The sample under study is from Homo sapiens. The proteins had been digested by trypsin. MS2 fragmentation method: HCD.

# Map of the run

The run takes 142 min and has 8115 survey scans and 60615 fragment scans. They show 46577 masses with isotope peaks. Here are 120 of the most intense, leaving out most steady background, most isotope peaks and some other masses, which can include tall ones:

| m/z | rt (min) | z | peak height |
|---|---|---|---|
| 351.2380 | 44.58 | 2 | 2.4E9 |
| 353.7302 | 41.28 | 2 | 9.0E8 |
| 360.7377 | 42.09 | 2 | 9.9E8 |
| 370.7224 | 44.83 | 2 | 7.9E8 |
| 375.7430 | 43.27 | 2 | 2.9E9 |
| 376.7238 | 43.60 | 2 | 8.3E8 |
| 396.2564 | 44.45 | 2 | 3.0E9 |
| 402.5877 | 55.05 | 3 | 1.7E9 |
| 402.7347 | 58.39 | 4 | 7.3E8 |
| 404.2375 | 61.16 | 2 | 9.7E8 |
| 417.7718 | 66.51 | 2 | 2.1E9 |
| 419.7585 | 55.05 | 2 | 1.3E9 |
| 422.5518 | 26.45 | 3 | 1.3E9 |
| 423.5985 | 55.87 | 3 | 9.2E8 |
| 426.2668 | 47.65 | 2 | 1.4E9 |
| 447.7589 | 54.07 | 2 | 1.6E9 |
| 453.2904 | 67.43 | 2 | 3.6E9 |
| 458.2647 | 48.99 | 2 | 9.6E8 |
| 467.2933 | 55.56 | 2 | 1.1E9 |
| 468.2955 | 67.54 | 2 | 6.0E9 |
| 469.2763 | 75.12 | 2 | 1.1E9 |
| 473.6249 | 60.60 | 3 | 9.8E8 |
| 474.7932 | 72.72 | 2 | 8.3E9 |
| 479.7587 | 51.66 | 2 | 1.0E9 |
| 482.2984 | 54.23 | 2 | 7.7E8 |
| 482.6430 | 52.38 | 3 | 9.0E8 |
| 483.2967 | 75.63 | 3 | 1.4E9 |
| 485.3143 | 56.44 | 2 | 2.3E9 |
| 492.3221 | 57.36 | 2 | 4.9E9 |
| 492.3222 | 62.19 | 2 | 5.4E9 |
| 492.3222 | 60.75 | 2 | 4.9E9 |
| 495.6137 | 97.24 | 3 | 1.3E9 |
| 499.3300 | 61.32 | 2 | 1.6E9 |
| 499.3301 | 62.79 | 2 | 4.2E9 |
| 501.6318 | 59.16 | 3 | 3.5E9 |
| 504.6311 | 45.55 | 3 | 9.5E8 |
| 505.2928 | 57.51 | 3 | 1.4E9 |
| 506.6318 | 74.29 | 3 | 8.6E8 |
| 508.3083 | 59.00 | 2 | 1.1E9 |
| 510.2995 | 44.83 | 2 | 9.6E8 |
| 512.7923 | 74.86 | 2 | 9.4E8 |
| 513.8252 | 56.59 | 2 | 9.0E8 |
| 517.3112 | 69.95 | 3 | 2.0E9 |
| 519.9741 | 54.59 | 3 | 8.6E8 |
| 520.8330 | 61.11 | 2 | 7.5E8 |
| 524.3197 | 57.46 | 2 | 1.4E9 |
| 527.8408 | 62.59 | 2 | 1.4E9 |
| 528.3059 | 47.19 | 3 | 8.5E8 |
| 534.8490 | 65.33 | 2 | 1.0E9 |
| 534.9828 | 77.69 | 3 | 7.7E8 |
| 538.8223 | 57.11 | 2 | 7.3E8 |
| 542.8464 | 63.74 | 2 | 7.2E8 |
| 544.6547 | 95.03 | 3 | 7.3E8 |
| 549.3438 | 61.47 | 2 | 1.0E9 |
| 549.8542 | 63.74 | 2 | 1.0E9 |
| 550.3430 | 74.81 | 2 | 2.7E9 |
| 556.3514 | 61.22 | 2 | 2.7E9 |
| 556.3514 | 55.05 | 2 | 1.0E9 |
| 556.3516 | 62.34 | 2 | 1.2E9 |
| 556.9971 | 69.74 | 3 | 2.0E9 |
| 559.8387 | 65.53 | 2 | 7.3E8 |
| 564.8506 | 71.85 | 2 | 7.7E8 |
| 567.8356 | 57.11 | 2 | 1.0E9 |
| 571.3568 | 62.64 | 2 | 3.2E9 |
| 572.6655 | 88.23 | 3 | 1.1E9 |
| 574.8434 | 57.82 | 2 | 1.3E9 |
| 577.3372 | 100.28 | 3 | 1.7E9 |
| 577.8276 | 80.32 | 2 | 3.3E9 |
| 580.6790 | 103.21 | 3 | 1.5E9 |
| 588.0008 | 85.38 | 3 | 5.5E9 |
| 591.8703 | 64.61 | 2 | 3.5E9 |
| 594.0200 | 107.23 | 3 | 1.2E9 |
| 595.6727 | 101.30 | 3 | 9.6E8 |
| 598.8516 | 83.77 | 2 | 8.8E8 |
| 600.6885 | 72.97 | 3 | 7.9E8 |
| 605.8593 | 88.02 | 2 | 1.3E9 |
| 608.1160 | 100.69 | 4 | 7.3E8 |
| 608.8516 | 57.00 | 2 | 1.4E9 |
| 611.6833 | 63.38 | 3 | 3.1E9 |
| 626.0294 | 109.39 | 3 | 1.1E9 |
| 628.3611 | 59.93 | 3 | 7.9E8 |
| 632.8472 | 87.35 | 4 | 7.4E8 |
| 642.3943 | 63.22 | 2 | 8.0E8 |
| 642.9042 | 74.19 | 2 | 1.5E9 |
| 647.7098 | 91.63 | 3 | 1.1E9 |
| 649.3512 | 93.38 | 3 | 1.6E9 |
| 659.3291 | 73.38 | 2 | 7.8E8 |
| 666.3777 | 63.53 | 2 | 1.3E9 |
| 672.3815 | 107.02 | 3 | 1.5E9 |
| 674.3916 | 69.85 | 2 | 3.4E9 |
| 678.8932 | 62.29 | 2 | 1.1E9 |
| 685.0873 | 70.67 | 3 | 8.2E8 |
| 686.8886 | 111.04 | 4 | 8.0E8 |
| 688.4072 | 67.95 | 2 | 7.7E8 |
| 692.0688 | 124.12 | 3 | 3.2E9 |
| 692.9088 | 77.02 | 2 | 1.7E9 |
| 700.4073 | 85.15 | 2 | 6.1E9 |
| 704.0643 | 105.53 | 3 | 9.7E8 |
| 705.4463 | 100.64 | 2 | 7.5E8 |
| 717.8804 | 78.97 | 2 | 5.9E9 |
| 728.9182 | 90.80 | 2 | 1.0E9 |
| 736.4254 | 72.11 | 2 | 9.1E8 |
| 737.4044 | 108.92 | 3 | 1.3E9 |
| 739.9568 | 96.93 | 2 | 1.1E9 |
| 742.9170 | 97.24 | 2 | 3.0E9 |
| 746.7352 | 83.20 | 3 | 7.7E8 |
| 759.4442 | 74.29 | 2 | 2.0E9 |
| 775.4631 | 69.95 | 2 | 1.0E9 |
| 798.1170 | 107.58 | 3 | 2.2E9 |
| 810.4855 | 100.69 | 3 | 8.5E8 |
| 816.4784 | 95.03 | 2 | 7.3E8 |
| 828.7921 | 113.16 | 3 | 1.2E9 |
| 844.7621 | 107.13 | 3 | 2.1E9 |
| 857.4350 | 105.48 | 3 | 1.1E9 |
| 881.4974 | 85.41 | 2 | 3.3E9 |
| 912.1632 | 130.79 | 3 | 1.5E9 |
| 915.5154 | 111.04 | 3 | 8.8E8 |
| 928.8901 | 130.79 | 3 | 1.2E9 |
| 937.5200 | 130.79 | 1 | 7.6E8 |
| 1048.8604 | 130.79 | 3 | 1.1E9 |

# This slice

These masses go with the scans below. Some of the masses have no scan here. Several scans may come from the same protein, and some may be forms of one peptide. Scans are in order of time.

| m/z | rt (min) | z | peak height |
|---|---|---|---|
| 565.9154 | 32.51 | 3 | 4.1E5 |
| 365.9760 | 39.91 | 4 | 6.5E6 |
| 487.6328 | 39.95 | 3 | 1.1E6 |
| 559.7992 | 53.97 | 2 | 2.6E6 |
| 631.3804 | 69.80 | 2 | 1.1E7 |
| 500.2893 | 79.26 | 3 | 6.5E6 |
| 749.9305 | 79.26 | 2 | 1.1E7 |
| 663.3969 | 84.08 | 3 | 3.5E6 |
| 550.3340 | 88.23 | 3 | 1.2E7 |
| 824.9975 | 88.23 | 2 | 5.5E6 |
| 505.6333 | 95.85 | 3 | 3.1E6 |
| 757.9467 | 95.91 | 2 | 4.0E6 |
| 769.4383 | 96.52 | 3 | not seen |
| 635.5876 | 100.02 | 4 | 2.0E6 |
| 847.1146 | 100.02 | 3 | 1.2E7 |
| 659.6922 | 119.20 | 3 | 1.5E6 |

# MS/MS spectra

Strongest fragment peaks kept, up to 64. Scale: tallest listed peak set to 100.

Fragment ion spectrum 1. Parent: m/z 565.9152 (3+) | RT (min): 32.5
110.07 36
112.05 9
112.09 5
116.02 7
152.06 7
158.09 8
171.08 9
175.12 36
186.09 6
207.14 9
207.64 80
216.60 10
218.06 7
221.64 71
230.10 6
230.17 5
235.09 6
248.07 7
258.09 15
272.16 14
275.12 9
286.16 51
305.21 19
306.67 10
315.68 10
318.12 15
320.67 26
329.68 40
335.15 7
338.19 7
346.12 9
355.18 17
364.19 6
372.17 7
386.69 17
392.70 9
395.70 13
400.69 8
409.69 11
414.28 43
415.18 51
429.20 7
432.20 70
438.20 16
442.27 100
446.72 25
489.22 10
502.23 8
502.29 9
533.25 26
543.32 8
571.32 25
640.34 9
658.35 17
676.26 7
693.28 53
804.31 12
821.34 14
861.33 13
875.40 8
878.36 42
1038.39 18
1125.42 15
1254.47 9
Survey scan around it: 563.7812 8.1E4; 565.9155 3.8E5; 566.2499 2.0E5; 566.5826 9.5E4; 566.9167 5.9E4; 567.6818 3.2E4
Sequence: (+304.21)-HESC(+57.02)GQC(+57.02)TPC(+57.02)R
Estimated confidence: 99%
Competing matches: nothing close
Source protein: NADH dehydrogenase [ubiquinone] flavoprotein 1, mitochondrial (NDUFV1, P49821)
Annotation: y1 175.12, y2 335.15, y3 432.20, y3++ 216.60, y4 533.25, y5 693.28, y6 821.34, y7 878.36, y8 1038.39, y9 1125.42, y10 1254.47, b1 442.27, b1++ 221.64, b2 571.32, b2++ 286.16, b3 658.35, b3++ 329.68, b4++ 409.69, b5 875.40, b5++ 438.20, b6++ 502.23, y1-NH3 158.09, y2-NH3 318.12, y3-NH3 415.18, y5-NH3 676.26, y6-NH3 804.31, y7-NH3 861.33, b3-H2O 640.34, b3-H2O++ 320.67, b4-H2O++ 400.69, b5-H2O++ 429.20, a1 414.28, a2 543.32, internal GQ 186.09, internal C(+57.02)G 218.06, internal PC(+57.02)-CO 230.10, internal SC(+57.02) 248.07, internal PC(+57.02) 258.09, internal C(+57.02)GQ 346.12, Imm-H 110.07, Imm-R-NH3 112.09, cleaved tag 305.21

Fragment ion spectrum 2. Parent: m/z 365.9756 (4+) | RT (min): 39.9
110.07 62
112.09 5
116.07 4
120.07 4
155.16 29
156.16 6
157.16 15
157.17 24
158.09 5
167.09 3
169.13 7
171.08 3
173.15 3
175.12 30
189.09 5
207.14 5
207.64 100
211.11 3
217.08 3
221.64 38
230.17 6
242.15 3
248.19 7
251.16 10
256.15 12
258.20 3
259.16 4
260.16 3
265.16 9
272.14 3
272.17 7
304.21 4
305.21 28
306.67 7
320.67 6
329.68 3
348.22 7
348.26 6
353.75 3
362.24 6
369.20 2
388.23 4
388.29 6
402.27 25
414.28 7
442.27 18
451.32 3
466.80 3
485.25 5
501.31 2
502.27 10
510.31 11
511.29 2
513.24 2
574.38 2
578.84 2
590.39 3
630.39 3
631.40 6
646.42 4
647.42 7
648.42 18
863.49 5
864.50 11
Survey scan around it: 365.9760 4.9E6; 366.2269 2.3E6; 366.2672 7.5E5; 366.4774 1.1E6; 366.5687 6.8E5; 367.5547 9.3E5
Sequence: (+304.21)-HSEPVK(+304.21)R
Estimated confidence: 99%
Competing matches: nothing close
Source protein: DnaJ homolog subfamily C member 13 (DNAJC13, O75165)
Annotation: y1 175.12, y2++ 304.21, y3++ 353.75, y4++ 402.27, y5++ 466.80, y6++ 510.31, b1 442.27, b1++ 221.64, b2++ 265.16, b3++ 329.68, y1-NH3 158.09, y2-NH3 590.39, b2-H2O 511.29, b2-H2O++ 256.15, b3-H2O++ 320.67, b4-H2O++ 369.20, a1 414.28, a2 501.31, Imm-H 110.07, Imm-R-NH3 112.09, cleaved tag 305.21

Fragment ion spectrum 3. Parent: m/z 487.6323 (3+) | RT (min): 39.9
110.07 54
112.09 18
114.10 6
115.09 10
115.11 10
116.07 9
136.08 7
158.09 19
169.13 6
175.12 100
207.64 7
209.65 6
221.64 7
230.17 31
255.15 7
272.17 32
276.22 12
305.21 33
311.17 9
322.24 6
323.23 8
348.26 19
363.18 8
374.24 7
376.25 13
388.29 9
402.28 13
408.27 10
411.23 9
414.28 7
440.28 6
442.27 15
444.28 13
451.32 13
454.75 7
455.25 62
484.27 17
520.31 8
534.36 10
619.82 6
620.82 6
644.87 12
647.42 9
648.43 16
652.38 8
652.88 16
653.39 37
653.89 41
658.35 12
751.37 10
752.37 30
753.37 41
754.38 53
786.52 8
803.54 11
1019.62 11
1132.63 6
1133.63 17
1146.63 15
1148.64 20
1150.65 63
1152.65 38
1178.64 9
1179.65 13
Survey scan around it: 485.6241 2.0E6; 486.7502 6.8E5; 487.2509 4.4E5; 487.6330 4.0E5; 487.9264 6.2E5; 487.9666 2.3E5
Same neutral mass as scan 2, at another charge and at about the same time. Recurring here: scan 2's b1, b1++, y1 and y4++.
Sequence: (+304.21)-HSEPVK(+304.21)R
Estimated confidence: 80%
Competing matches: nothing close
Source protein: DnaJ homolog subfamily C member 13 (DNAJC13, O75165), if the peptide is right
Annotation: y1 175.12, y4 803.54, y4++ 402.28, y6 1019.62, b1 442.27, b1++ 221.64, b3 658.35, y1-NH3 158.09, y4-NH3 786.52, a1 414.28, Imm-H 110.07, Imm-R-NH3 112.09, cleaved tag 305.21

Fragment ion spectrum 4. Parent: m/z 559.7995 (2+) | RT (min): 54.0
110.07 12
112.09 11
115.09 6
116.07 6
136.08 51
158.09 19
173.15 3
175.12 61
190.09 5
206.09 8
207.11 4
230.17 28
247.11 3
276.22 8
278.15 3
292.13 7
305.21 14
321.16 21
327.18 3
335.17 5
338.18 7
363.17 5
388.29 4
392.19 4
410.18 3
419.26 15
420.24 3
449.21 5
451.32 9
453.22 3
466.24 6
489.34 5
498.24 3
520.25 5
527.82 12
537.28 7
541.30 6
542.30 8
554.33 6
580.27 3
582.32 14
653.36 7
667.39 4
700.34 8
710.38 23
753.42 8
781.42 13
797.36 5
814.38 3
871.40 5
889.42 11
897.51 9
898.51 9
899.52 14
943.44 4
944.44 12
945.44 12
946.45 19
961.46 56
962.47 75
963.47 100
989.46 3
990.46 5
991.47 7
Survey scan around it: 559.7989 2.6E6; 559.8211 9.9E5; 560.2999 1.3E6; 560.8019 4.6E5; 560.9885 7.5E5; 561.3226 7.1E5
Sequence: (+304.21)-NYAGAYR
Estimated confidence: 99%
Competing matches: nothing close
Source protein: Thiosulfate:glutathione sulfurtransferase (TSTD1, Q8NFU3)
Annotation: y1 175.12, y2 338.18, y4 466.24, y5 537.28, y6 700.34, b1 419.26, b2 582.32, b3 653.36, b4 710.38, b5 781.42, y1-NH3 158.09, y2-NH3 321.16, y3-NH3 392.19, y4-NH3 449.21, y5-NH3 520.25, a2 554.33, a5 753.42, internal YAG 292.13, internal YAGA 363.17, Imm-R-NH3 112.09, Imm-Y 136.08, cleaved tag 305.21

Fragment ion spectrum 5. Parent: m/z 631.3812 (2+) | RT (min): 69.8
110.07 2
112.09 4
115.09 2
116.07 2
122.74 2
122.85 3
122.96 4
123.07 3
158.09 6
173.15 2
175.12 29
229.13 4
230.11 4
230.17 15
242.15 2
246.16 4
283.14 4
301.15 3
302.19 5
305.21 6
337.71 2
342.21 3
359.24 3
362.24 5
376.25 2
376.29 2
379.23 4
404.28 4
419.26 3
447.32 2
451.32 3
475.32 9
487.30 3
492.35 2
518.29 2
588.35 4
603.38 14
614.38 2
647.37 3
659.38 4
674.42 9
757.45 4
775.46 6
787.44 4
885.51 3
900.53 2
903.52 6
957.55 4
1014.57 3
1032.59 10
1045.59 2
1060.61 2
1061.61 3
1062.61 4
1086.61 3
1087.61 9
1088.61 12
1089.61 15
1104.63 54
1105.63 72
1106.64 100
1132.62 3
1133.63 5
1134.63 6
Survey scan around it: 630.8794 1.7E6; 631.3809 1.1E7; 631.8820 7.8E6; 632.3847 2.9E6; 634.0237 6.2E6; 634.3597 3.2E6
Sequence: (+304.21)-GLQATQLAR
Estimated confidence: 99%
Competing matches: nothing close
Source protein: Thiosulfate:glutathione sulfurtransferase (TSTD1, Q8NFU3)
Annotation: y1 175.12, y2 246.16, y3 359.24, y4 487.30, y5 588.35, y6 659.38, y7 787.44, y8 900.53, b1 362.24, b2 475.32, b3 603.38, b4 674.42, b5 775.46, b6 903.52, y1-NH3 158.09, y2-NH3 229.13, y3-NH3 342.21, b5-H2O 757.45, b6-H2O 885.51, a2 447.32, internal QAT-H2O 283.14, internal QAT 301.15, Imm-R-NH3 112.09, cleaved tag 305.21

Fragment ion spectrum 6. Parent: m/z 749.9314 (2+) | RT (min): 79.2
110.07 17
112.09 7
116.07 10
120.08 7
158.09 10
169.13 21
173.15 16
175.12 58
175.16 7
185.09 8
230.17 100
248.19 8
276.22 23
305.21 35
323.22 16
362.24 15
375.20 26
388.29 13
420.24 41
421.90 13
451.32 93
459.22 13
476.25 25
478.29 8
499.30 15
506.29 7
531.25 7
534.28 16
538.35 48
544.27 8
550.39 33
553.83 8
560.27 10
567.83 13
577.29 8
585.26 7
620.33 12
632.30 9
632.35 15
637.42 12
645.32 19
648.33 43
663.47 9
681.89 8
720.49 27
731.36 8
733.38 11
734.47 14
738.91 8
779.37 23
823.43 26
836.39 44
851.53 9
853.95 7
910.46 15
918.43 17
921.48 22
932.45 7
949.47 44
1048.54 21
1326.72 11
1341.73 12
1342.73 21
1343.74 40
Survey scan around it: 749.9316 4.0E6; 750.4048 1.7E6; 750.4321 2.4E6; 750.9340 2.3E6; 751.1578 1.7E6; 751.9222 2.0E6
Sequence: (+304.21)-DNNMGLVK(+304.21)
Estimated confidence: 99%
Competing matches: nothing close
Source protein: COP9 signalosome complex subunit 3 (COPS3, Q9UNS2)
Annotation: y1 451.32, y2 550.39, y3 663.47, y4 720.49, y5 851.53, b1 420.24, b2 534.28, b3 648.33, b4 779.37, b5 836.39, b6 949.47, b7 1048.54, b6-NH3 932.45, a2 506.29, a3 620.33, a6 921.48, cleaved tag 305.21

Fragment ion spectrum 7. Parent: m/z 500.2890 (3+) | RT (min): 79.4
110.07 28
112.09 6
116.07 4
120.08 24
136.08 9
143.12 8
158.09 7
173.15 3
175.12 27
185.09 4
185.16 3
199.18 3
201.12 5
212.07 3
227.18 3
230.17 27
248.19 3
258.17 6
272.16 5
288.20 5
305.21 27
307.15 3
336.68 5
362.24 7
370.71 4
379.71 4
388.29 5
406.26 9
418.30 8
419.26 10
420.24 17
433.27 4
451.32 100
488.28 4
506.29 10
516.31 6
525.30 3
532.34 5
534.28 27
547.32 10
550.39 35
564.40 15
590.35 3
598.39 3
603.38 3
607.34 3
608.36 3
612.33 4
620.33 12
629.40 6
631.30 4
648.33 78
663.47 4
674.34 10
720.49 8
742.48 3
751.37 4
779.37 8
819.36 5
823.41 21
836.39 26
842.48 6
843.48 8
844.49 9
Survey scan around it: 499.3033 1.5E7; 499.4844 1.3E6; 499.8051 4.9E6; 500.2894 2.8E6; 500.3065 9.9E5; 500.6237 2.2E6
Same neutral mass as scan 6, at another charge and at about the same time. The peaks in common include that scan's b2, b3, b4, b5, y1, y2, y3 and y4.
Sequence: (+304.21)-DNNMGLVK(+304.21)
Estimated confidence: 99%
Competing matches: nothing close
Source protein: COP9 signalosome complex subunit 3 (COPS3, Q9UNS2)
Annotation: y1 451.32, y2 550.39, y3 663.47, y4 720.49, b1 420.24, b2 534.28, b3 648.33, b4 779.37, b5 836.39, b3-NH3 631.30, b5-NH3 819.36, a2 506.29, a3 620.33, a4 751.37, cleaved tag 305.21

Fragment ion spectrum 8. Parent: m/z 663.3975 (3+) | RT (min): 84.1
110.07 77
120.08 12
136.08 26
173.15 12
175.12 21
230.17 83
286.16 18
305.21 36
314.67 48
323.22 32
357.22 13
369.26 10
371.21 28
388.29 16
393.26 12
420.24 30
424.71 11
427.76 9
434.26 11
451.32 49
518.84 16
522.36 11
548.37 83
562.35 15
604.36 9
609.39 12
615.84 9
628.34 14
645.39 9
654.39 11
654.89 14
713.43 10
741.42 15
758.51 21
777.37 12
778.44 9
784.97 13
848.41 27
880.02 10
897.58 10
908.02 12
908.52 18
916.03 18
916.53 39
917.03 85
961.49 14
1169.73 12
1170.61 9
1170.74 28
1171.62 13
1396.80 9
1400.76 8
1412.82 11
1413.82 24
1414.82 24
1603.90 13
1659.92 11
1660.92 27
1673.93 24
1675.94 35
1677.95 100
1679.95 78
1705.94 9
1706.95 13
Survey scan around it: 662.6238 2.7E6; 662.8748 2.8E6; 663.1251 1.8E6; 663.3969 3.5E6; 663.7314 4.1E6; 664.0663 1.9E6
Sequence: (+304.21)-DQDNAIIRPLPK(+304.21)
Estimated confidence: 99%
Competing matches: nothing close
Source protein: DnaJ homolog subfamily C member 13 (DNAJC13, O75165)
Annotation: y1 451.32, y2 548.37, y4 758.51, y11++ 784.97, b1 420.24, b4 777.37, b5 848.41, b6 961.49, b8++ 615.84, y5-NH3 897.58, cleaved tag 305.21

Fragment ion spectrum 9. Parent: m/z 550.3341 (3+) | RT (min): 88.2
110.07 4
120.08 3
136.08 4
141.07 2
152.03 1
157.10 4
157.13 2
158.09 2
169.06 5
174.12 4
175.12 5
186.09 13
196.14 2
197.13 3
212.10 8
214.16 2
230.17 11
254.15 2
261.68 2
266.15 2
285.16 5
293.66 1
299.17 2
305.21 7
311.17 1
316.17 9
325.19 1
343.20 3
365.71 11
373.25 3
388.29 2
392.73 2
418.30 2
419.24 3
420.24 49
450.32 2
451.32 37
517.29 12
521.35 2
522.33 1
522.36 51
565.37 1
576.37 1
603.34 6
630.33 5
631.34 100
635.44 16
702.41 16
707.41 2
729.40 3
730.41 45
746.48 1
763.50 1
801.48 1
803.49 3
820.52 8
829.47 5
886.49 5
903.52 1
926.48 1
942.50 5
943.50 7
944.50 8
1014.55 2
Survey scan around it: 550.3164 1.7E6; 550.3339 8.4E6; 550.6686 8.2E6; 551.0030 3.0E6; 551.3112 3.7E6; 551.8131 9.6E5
Sequence: (+304.21)-DPNVVGQLAK(+304.21)
Estimated confidence: 99%
Competing matches: nothing close
Source protein: Succinate--CoA ligase [GDP-forming] subunit beta, mitochondrial (SUCLG2, Q96I99)
Annotation: y1 451.32, y2 522.36, y2++ 261.68, y3 635.44, y4 763.50, y5 820.52, b1 420.24, b2 517.29, b3 631.34, b4 730.41, b5 829.47, b6 886.49, b7 1014.55, y4-NH3 746.48, y5-NH3 803.49, a3 603.34, a4 702.41, a5 801.48, internal VG 157.10, internal GQ-CO 158.09, internal GQ 186.09, internal PN 212.10, internal VGQ 285.16, internal GQL 299.17, internal PNV 311.17, cleaved tag 305.21

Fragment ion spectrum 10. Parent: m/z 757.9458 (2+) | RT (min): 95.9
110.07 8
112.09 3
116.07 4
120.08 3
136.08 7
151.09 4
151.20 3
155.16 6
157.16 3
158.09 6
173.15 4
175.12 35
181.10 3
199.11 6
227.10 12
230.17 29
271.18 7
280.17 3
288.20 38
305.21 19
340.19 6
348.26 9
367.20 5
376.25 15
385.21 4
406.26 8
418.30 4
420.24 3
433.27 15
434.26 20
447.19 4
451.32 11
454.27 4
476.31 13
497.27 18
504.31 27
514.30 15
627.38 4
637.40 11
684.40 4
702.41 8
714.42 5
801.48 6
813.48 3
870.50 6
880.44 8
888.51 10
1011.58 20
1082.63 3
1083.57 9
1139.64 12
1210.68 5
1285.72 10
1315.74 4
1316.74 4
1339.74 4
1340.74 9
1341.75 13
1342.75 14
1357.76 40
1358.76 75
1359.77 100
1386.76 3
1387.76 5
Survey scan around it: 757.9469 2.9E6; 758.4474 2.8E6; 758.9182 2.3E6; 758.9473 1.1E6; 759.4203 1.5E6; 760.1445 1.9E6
Sequence: (+304.21)-AGAPTVSLPELR
Estimated confidence: 99%
Competing matches: nothing close
Source protein: Thiosulfate:glutathione sulfurtransferase (TSTD1, Q8NFU3)
Annotation: y1 175.12, y2 288.20, y4 514.30, y5 627.38, y6 714.42, y7 813.48, y9 1011.58, y10 1082.63, y11 1139.64, b1 376.25, b2 433.27, b3 504.31, b5 702.41, b6 801.48, b7 888.51, y1-NH3 158.09, y2-NH3 271.18, y4-NH3 497.27, b5-H2O 684.40, b7-H2O 870.50, a1 348.26, a3 476.31, internal LPE 340.19, internal PTVS 385.21, Imm-R-NH3 112.09, cleaved tag 305.21

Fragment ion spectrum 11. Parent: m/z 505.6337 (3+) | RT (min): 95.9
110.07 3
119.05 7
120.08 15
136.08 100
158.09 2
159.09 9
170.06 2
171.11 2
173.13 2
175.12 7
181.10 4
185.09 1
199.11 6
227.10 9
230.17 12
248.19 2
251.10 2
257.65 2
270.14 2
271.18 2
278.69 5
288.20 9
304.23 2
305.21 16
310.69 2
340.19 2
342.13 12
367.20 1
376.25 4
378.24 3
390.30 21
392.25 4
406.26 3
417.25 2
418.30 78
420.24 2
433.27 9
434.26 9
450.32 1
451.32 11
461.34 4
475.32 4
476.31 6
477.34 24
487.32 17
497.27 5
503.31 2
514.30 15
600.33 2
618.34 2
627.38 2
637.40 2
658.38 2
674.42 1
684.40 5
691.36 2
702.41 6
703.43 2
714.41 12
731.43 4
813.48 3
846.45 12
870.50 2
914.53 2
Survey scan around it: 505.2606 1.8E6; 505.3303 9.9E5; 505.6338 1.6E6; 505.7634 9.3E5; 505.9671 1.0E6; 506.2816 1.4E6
Same neutral mass as scan 10, in a different charge state and at about the same time. Shared peaks include scan 10's b2, b5, y1, y2, y4, y5, y6 and y7.
Sequence: (+304.21)-AGAPTVSLPELR
Estimated confidence: 99%
Competing matches: nothing close
Source protein: Thiosulfate:glutathione sulfurtransferase (TSTD1, Q8NFU3)
Annotation: y1 175.12, y2 288.20, y3 417.25, y4 514.30, y4++ 257.65, y5 627.38, y6 714.41, y7 813.48, y8 914.53, b1 376.25, b2 433.27, b5 702.41, y1-NH3 158.09, y2-NH3 271.18, y4-NH3 497.27, b5-H2O 684.40, b7-H2O 870.50, a3 476.31, a5 674.42, cleaved tag 305.21

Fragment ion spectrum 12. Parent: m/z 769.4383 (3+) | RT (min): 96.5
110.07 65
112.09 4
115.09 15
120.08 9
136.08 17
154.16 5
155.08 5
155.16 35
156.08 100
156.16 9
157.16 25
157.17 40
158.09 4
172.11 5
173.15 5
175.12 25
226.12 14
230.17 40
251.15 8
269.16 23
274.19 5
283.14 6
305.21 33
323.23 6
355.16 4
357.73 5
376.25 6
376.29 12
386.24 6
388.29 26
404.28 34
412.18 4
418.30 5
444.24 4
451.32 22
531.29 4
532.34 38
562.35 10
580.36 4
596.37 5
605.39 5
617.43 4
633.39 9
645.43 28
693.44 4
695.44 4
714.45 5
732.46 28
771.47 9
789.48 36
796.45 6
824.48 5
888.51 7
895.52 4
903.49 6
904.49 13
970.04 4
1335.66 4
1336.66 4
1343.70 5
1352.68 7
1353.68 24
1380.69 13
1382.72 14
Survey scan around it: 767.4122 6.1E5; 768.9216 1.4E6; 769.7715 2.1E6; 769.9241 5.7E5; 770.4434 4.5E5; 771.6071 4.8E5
Sequence: (+304.21)-VQLSGPQEAEK(+304.21)YVLH
Estimated confidence: 99%
Competing matches: nothing close
Source protein: COP9 signalosome complex subunit 3 (COPS3, Q9UNS2)
Annotation: y1 156.08, y2 269.16, y4 531.29, b1 404.28, b2 532.34, b3 645.43, b4 732.46, b5 789.48, b10 1343.70, b11++ 888.51, b12++ 970.04, y2-H2O 251.15, b4-H2O 714.45, b5-H2O 771.47, a1 376.29, a3 617.43, internal GP 155.08, internal PQ 226.12, internal GPQ 283.14, internal PQE 355.16, internal GPQE 412.18, internal EK(+304.21) 562.35, internal K(+304.21)Y 596.37, internal AEK(+304.21) 633.39, internal K(+304.21)YV 695.44, internal AEK(+304.21)Y 796.45, internal EK(+304.21)YV 824.48, Imm-H 110.07, Imm-Y 136.08, cleaved tag 305.21

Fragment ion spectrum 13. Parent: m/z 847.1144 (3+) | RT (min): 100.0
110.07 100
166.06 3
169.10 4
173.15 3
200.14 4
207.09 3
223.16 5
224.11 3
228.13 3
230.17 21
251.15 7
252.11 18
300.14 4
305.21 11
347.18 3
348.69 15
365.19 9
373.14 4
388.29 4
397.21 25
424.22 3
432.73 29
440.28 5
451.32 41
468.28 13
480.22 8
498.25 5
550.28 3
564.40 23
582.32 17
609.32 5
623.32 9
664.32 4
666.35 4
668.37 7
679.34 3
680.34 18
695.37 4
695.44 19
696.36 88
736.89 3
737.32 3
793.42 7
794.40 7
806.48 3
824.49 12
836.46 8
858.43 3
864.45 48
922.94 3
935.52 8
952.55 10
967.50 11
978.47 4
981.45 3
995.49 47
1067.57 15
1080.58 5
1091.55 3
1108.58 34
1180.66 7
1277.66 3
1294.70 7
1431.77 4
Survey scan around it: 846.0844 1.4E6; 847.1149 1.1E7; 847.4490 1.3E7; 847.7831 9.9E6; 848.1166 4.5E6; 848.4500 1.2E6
Sequence: (+304.21)-YNNPAMLHNIDQEMLK(+304.21)
Estimated confidence: 99%
Competing matches: nothing close
Source protein: COP9 signalosome complex subunit 3 (COPS3, Q9UNS2)
Annotation: y1 451.32, y2 564.40, y3 695.44, y4 824.49, y5 952.55, y6 1067.57, y7 1180.66, y8 1294.70, b1 468.28, b2 582.32, b3 696.36, b4 793.42, b5 864.45, b6 995.49, b7 1108.58, b8++ 623.32, b9++ 680.34, b10++ 736.89, b11++ 794.40, b12++ 858.43, b13++ 922.94, y4-H2O 806.48, y5-NH3 935.52, b3-NH3 679.34, b6-NH3 978.47, b7-NH3 1091.55, a1 440.28, a3 668.37, a5 836.46, a6 967.50, a7 1080.58, internal PA 169.10, internal NI-CO 200.14, internal LH-CO 223.16, internal HN-CO 224.11, internal NI 228.13, internal LH 251.15, internal HN 252.11, internal PAM 300.14, internal LHN 365.19, internal DQE 373.14, internal HNID 480.22, internal PAMLH 550.28, internal PAMLHN 664.32, Imm-H 110.07, cleaved tag 305.21

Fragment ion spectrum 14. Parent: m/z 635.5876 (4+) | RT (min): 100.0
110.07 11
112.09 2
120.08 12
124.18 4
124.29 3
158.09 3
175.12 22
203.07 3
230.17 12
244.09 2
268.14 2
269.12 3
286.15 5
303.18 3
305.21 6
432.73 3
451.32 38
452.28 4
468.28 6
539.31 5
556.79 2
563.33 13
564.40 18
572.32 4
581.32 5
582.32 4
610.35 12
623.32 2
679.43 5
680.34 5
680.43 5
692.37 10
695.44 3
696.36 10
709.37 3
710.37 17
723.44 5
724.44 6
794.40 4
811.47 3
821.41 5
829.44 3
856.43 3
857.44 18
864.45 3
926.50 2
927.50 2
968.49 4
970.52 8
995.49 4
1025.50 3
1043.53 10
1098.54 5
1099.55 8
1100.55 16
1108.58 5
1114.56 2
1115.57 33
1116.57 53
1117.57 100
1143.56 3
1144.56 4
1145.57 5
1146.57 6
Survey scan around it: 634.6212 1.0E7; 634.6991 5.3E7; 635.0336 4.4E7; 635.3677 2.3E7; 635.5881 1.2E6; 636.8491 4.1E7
Same neutral mass as scan 13, in a different charge state and at about the same time. The peaks in common include that scan's b6, b7, b8++, b9++, b11++, y1, y2 and y3.
Sequence: (+304.21)-YNNPAMLHNIDQEMLK(+304.21)
Estimated confidence: 99%
Competing matches: nothing close
Source protein: COP9 signalosome complex subunit 3 (COPS3, Q9UNS2)
Annotation: y1 451.32, y2 564.40, y3 695.44, b1 468.28, b2 582.32, b3 696.36, b5 864.45, b6 995.49, b7 1108.58, b8++ 623.32, b9++ 680.34, b11++ 794.40, y11-H2O++ 829.44, Imm-H 110.07, cleaved tag 305.21

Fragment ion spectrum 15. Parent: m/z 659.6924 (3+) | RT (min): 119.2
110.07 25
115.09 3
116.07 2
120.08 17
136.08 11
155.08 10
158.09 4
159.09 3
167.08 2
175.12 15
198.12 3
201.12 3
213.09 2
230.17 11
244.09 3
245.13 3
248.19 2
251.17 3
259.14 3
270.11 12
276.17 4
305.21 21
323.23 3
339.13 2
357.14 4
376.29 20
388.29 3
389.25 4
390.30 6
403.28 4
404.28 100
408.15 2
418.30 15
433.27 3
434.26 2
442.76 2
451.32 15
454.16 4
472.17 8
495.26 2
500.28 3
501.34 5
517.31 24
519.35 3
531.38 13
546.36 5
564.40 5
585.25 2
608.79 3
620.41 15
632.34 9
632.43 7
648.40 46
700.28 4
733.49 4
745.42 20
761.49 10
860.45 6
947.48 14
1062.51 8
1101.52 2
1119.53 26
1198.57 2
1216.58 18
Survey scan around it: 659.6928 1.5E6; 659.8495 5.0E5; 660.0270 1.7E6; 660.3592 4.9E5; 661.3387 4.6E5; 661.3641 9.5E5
Sequence: (+304.21)-VPFLPGDSDLDQLTR
Estimated confidence: 99%
Competing matches: nothing close
Source protein: Cyclin-dependent kinase 7 (CDK7, P50613)
Annotation: y1 175.12, y2 276.17, y3 389.25, y4 517.31, y5 632.34, y6 745.42, y7 860.45, y8 947.48, y9 1062.51, y10 1119.53, y11 1216.58, y11++ 608.79, b1 404.28, b2 501.34, b3 648.40, b4 761.49, y1-NH3 158.09, y2-NH3 259.14, y4-NH3 500.28, y10-H2O 1101.52, y11-H2O 1198.57, a1 376.29, a3 620.41, a4 733.49, internal PG 155.08, internal DQ 244.09, internal PF 245.13, internal PGD 270.11, internal PGDS 357.14, internal PGDSD 472.17, internal PGDSDL 585.25, Imm-F 120.08, cleaved tag 305.21

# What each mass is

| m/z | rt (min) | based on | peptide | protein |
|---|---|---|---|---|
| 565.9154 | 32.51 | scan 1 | (+304.21)-HESC(+57.02)GQC(+57.02)TPC(+57.02)R | NDUFV1 |
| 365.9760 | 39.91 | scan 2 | (+304.21)-HSEPVK(+304.21)R | DNAJC13 |
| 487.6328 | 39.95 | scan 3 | (+304.21)-HSEPVK(+304.21)R (uncertain) | DNAJC13, if the peptide is right |
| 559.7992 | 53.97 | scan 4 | (+304.21)-NYAGAYR | TSTD1 |
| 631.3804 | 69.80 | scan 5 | (+304.21)-GLQATQLAR | TSTD1 |
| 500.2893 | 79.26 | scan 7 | (+304.21)-DNNMGLVK(+304.21) | COPS3 |
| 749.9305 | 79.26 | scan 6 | (+304.21)-DNNMGLVK(+304.21) | COPS3 |
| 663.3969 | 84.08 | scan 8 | (+304.21)-DQDNAIIRPLPK(+304.21) | DNAJC13 |
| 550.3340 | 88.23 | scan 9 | (+304.21)-DPNVVGQLAK(+304.21) | SUCLG2 |
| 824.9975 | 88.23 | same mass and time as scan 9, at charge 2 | (+304.21)-DPNVVGQLAK(+304.21) | SUCLG2 |
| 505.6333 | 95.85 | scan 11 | (+304.21)-AGAPTVSLPELR | TSTD1 |
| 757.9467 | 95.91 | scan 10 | (+304.21)-AGAPTVSLPELR | TSTD1 |
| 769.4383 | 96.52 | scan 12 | (+304.21)-VQLSGPQEAEK(+304.21)YVLH | COPS3 |
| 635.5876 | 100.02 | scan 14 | (+304.21)-YNNPAMLHNIDQEMLK(+304.21) | COPS3 |
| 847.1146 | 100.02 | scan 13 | (+304.21)-YNNPAMLHNIDQEMLK(+304.21) | COPS3 |
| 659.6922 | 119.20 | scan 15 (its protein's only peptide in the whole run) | (+304.21)-VPFLPGDSDLDQLTR | CDK7 (rests on one peptide) |

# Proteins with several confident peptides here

- Scans 2 and 8: 2 peptides of DnaJ homolog subfamily C member 13 (DNAJC13, O75165). These scans cover residues 247-253 and 1062-1073 of its 2243 residues. Scan 3 may belong here too.
- Scans 4, 5, 10 and 11: 3 peptides of Thiosulfate:glutathione sulfurtransferase (TSTD1, Q8NFU3). These scans cover residues 2-13, 85-93 and 102-108 of its 115 residues.
- Scans 6, 7, 12, 13 and 14: 3 peptides of COP9 signalosome complex subunit 3 (COPS3, Q9UNS2). These scans cover residues 289-296, 326-340 and 367-382 of its 423 residues.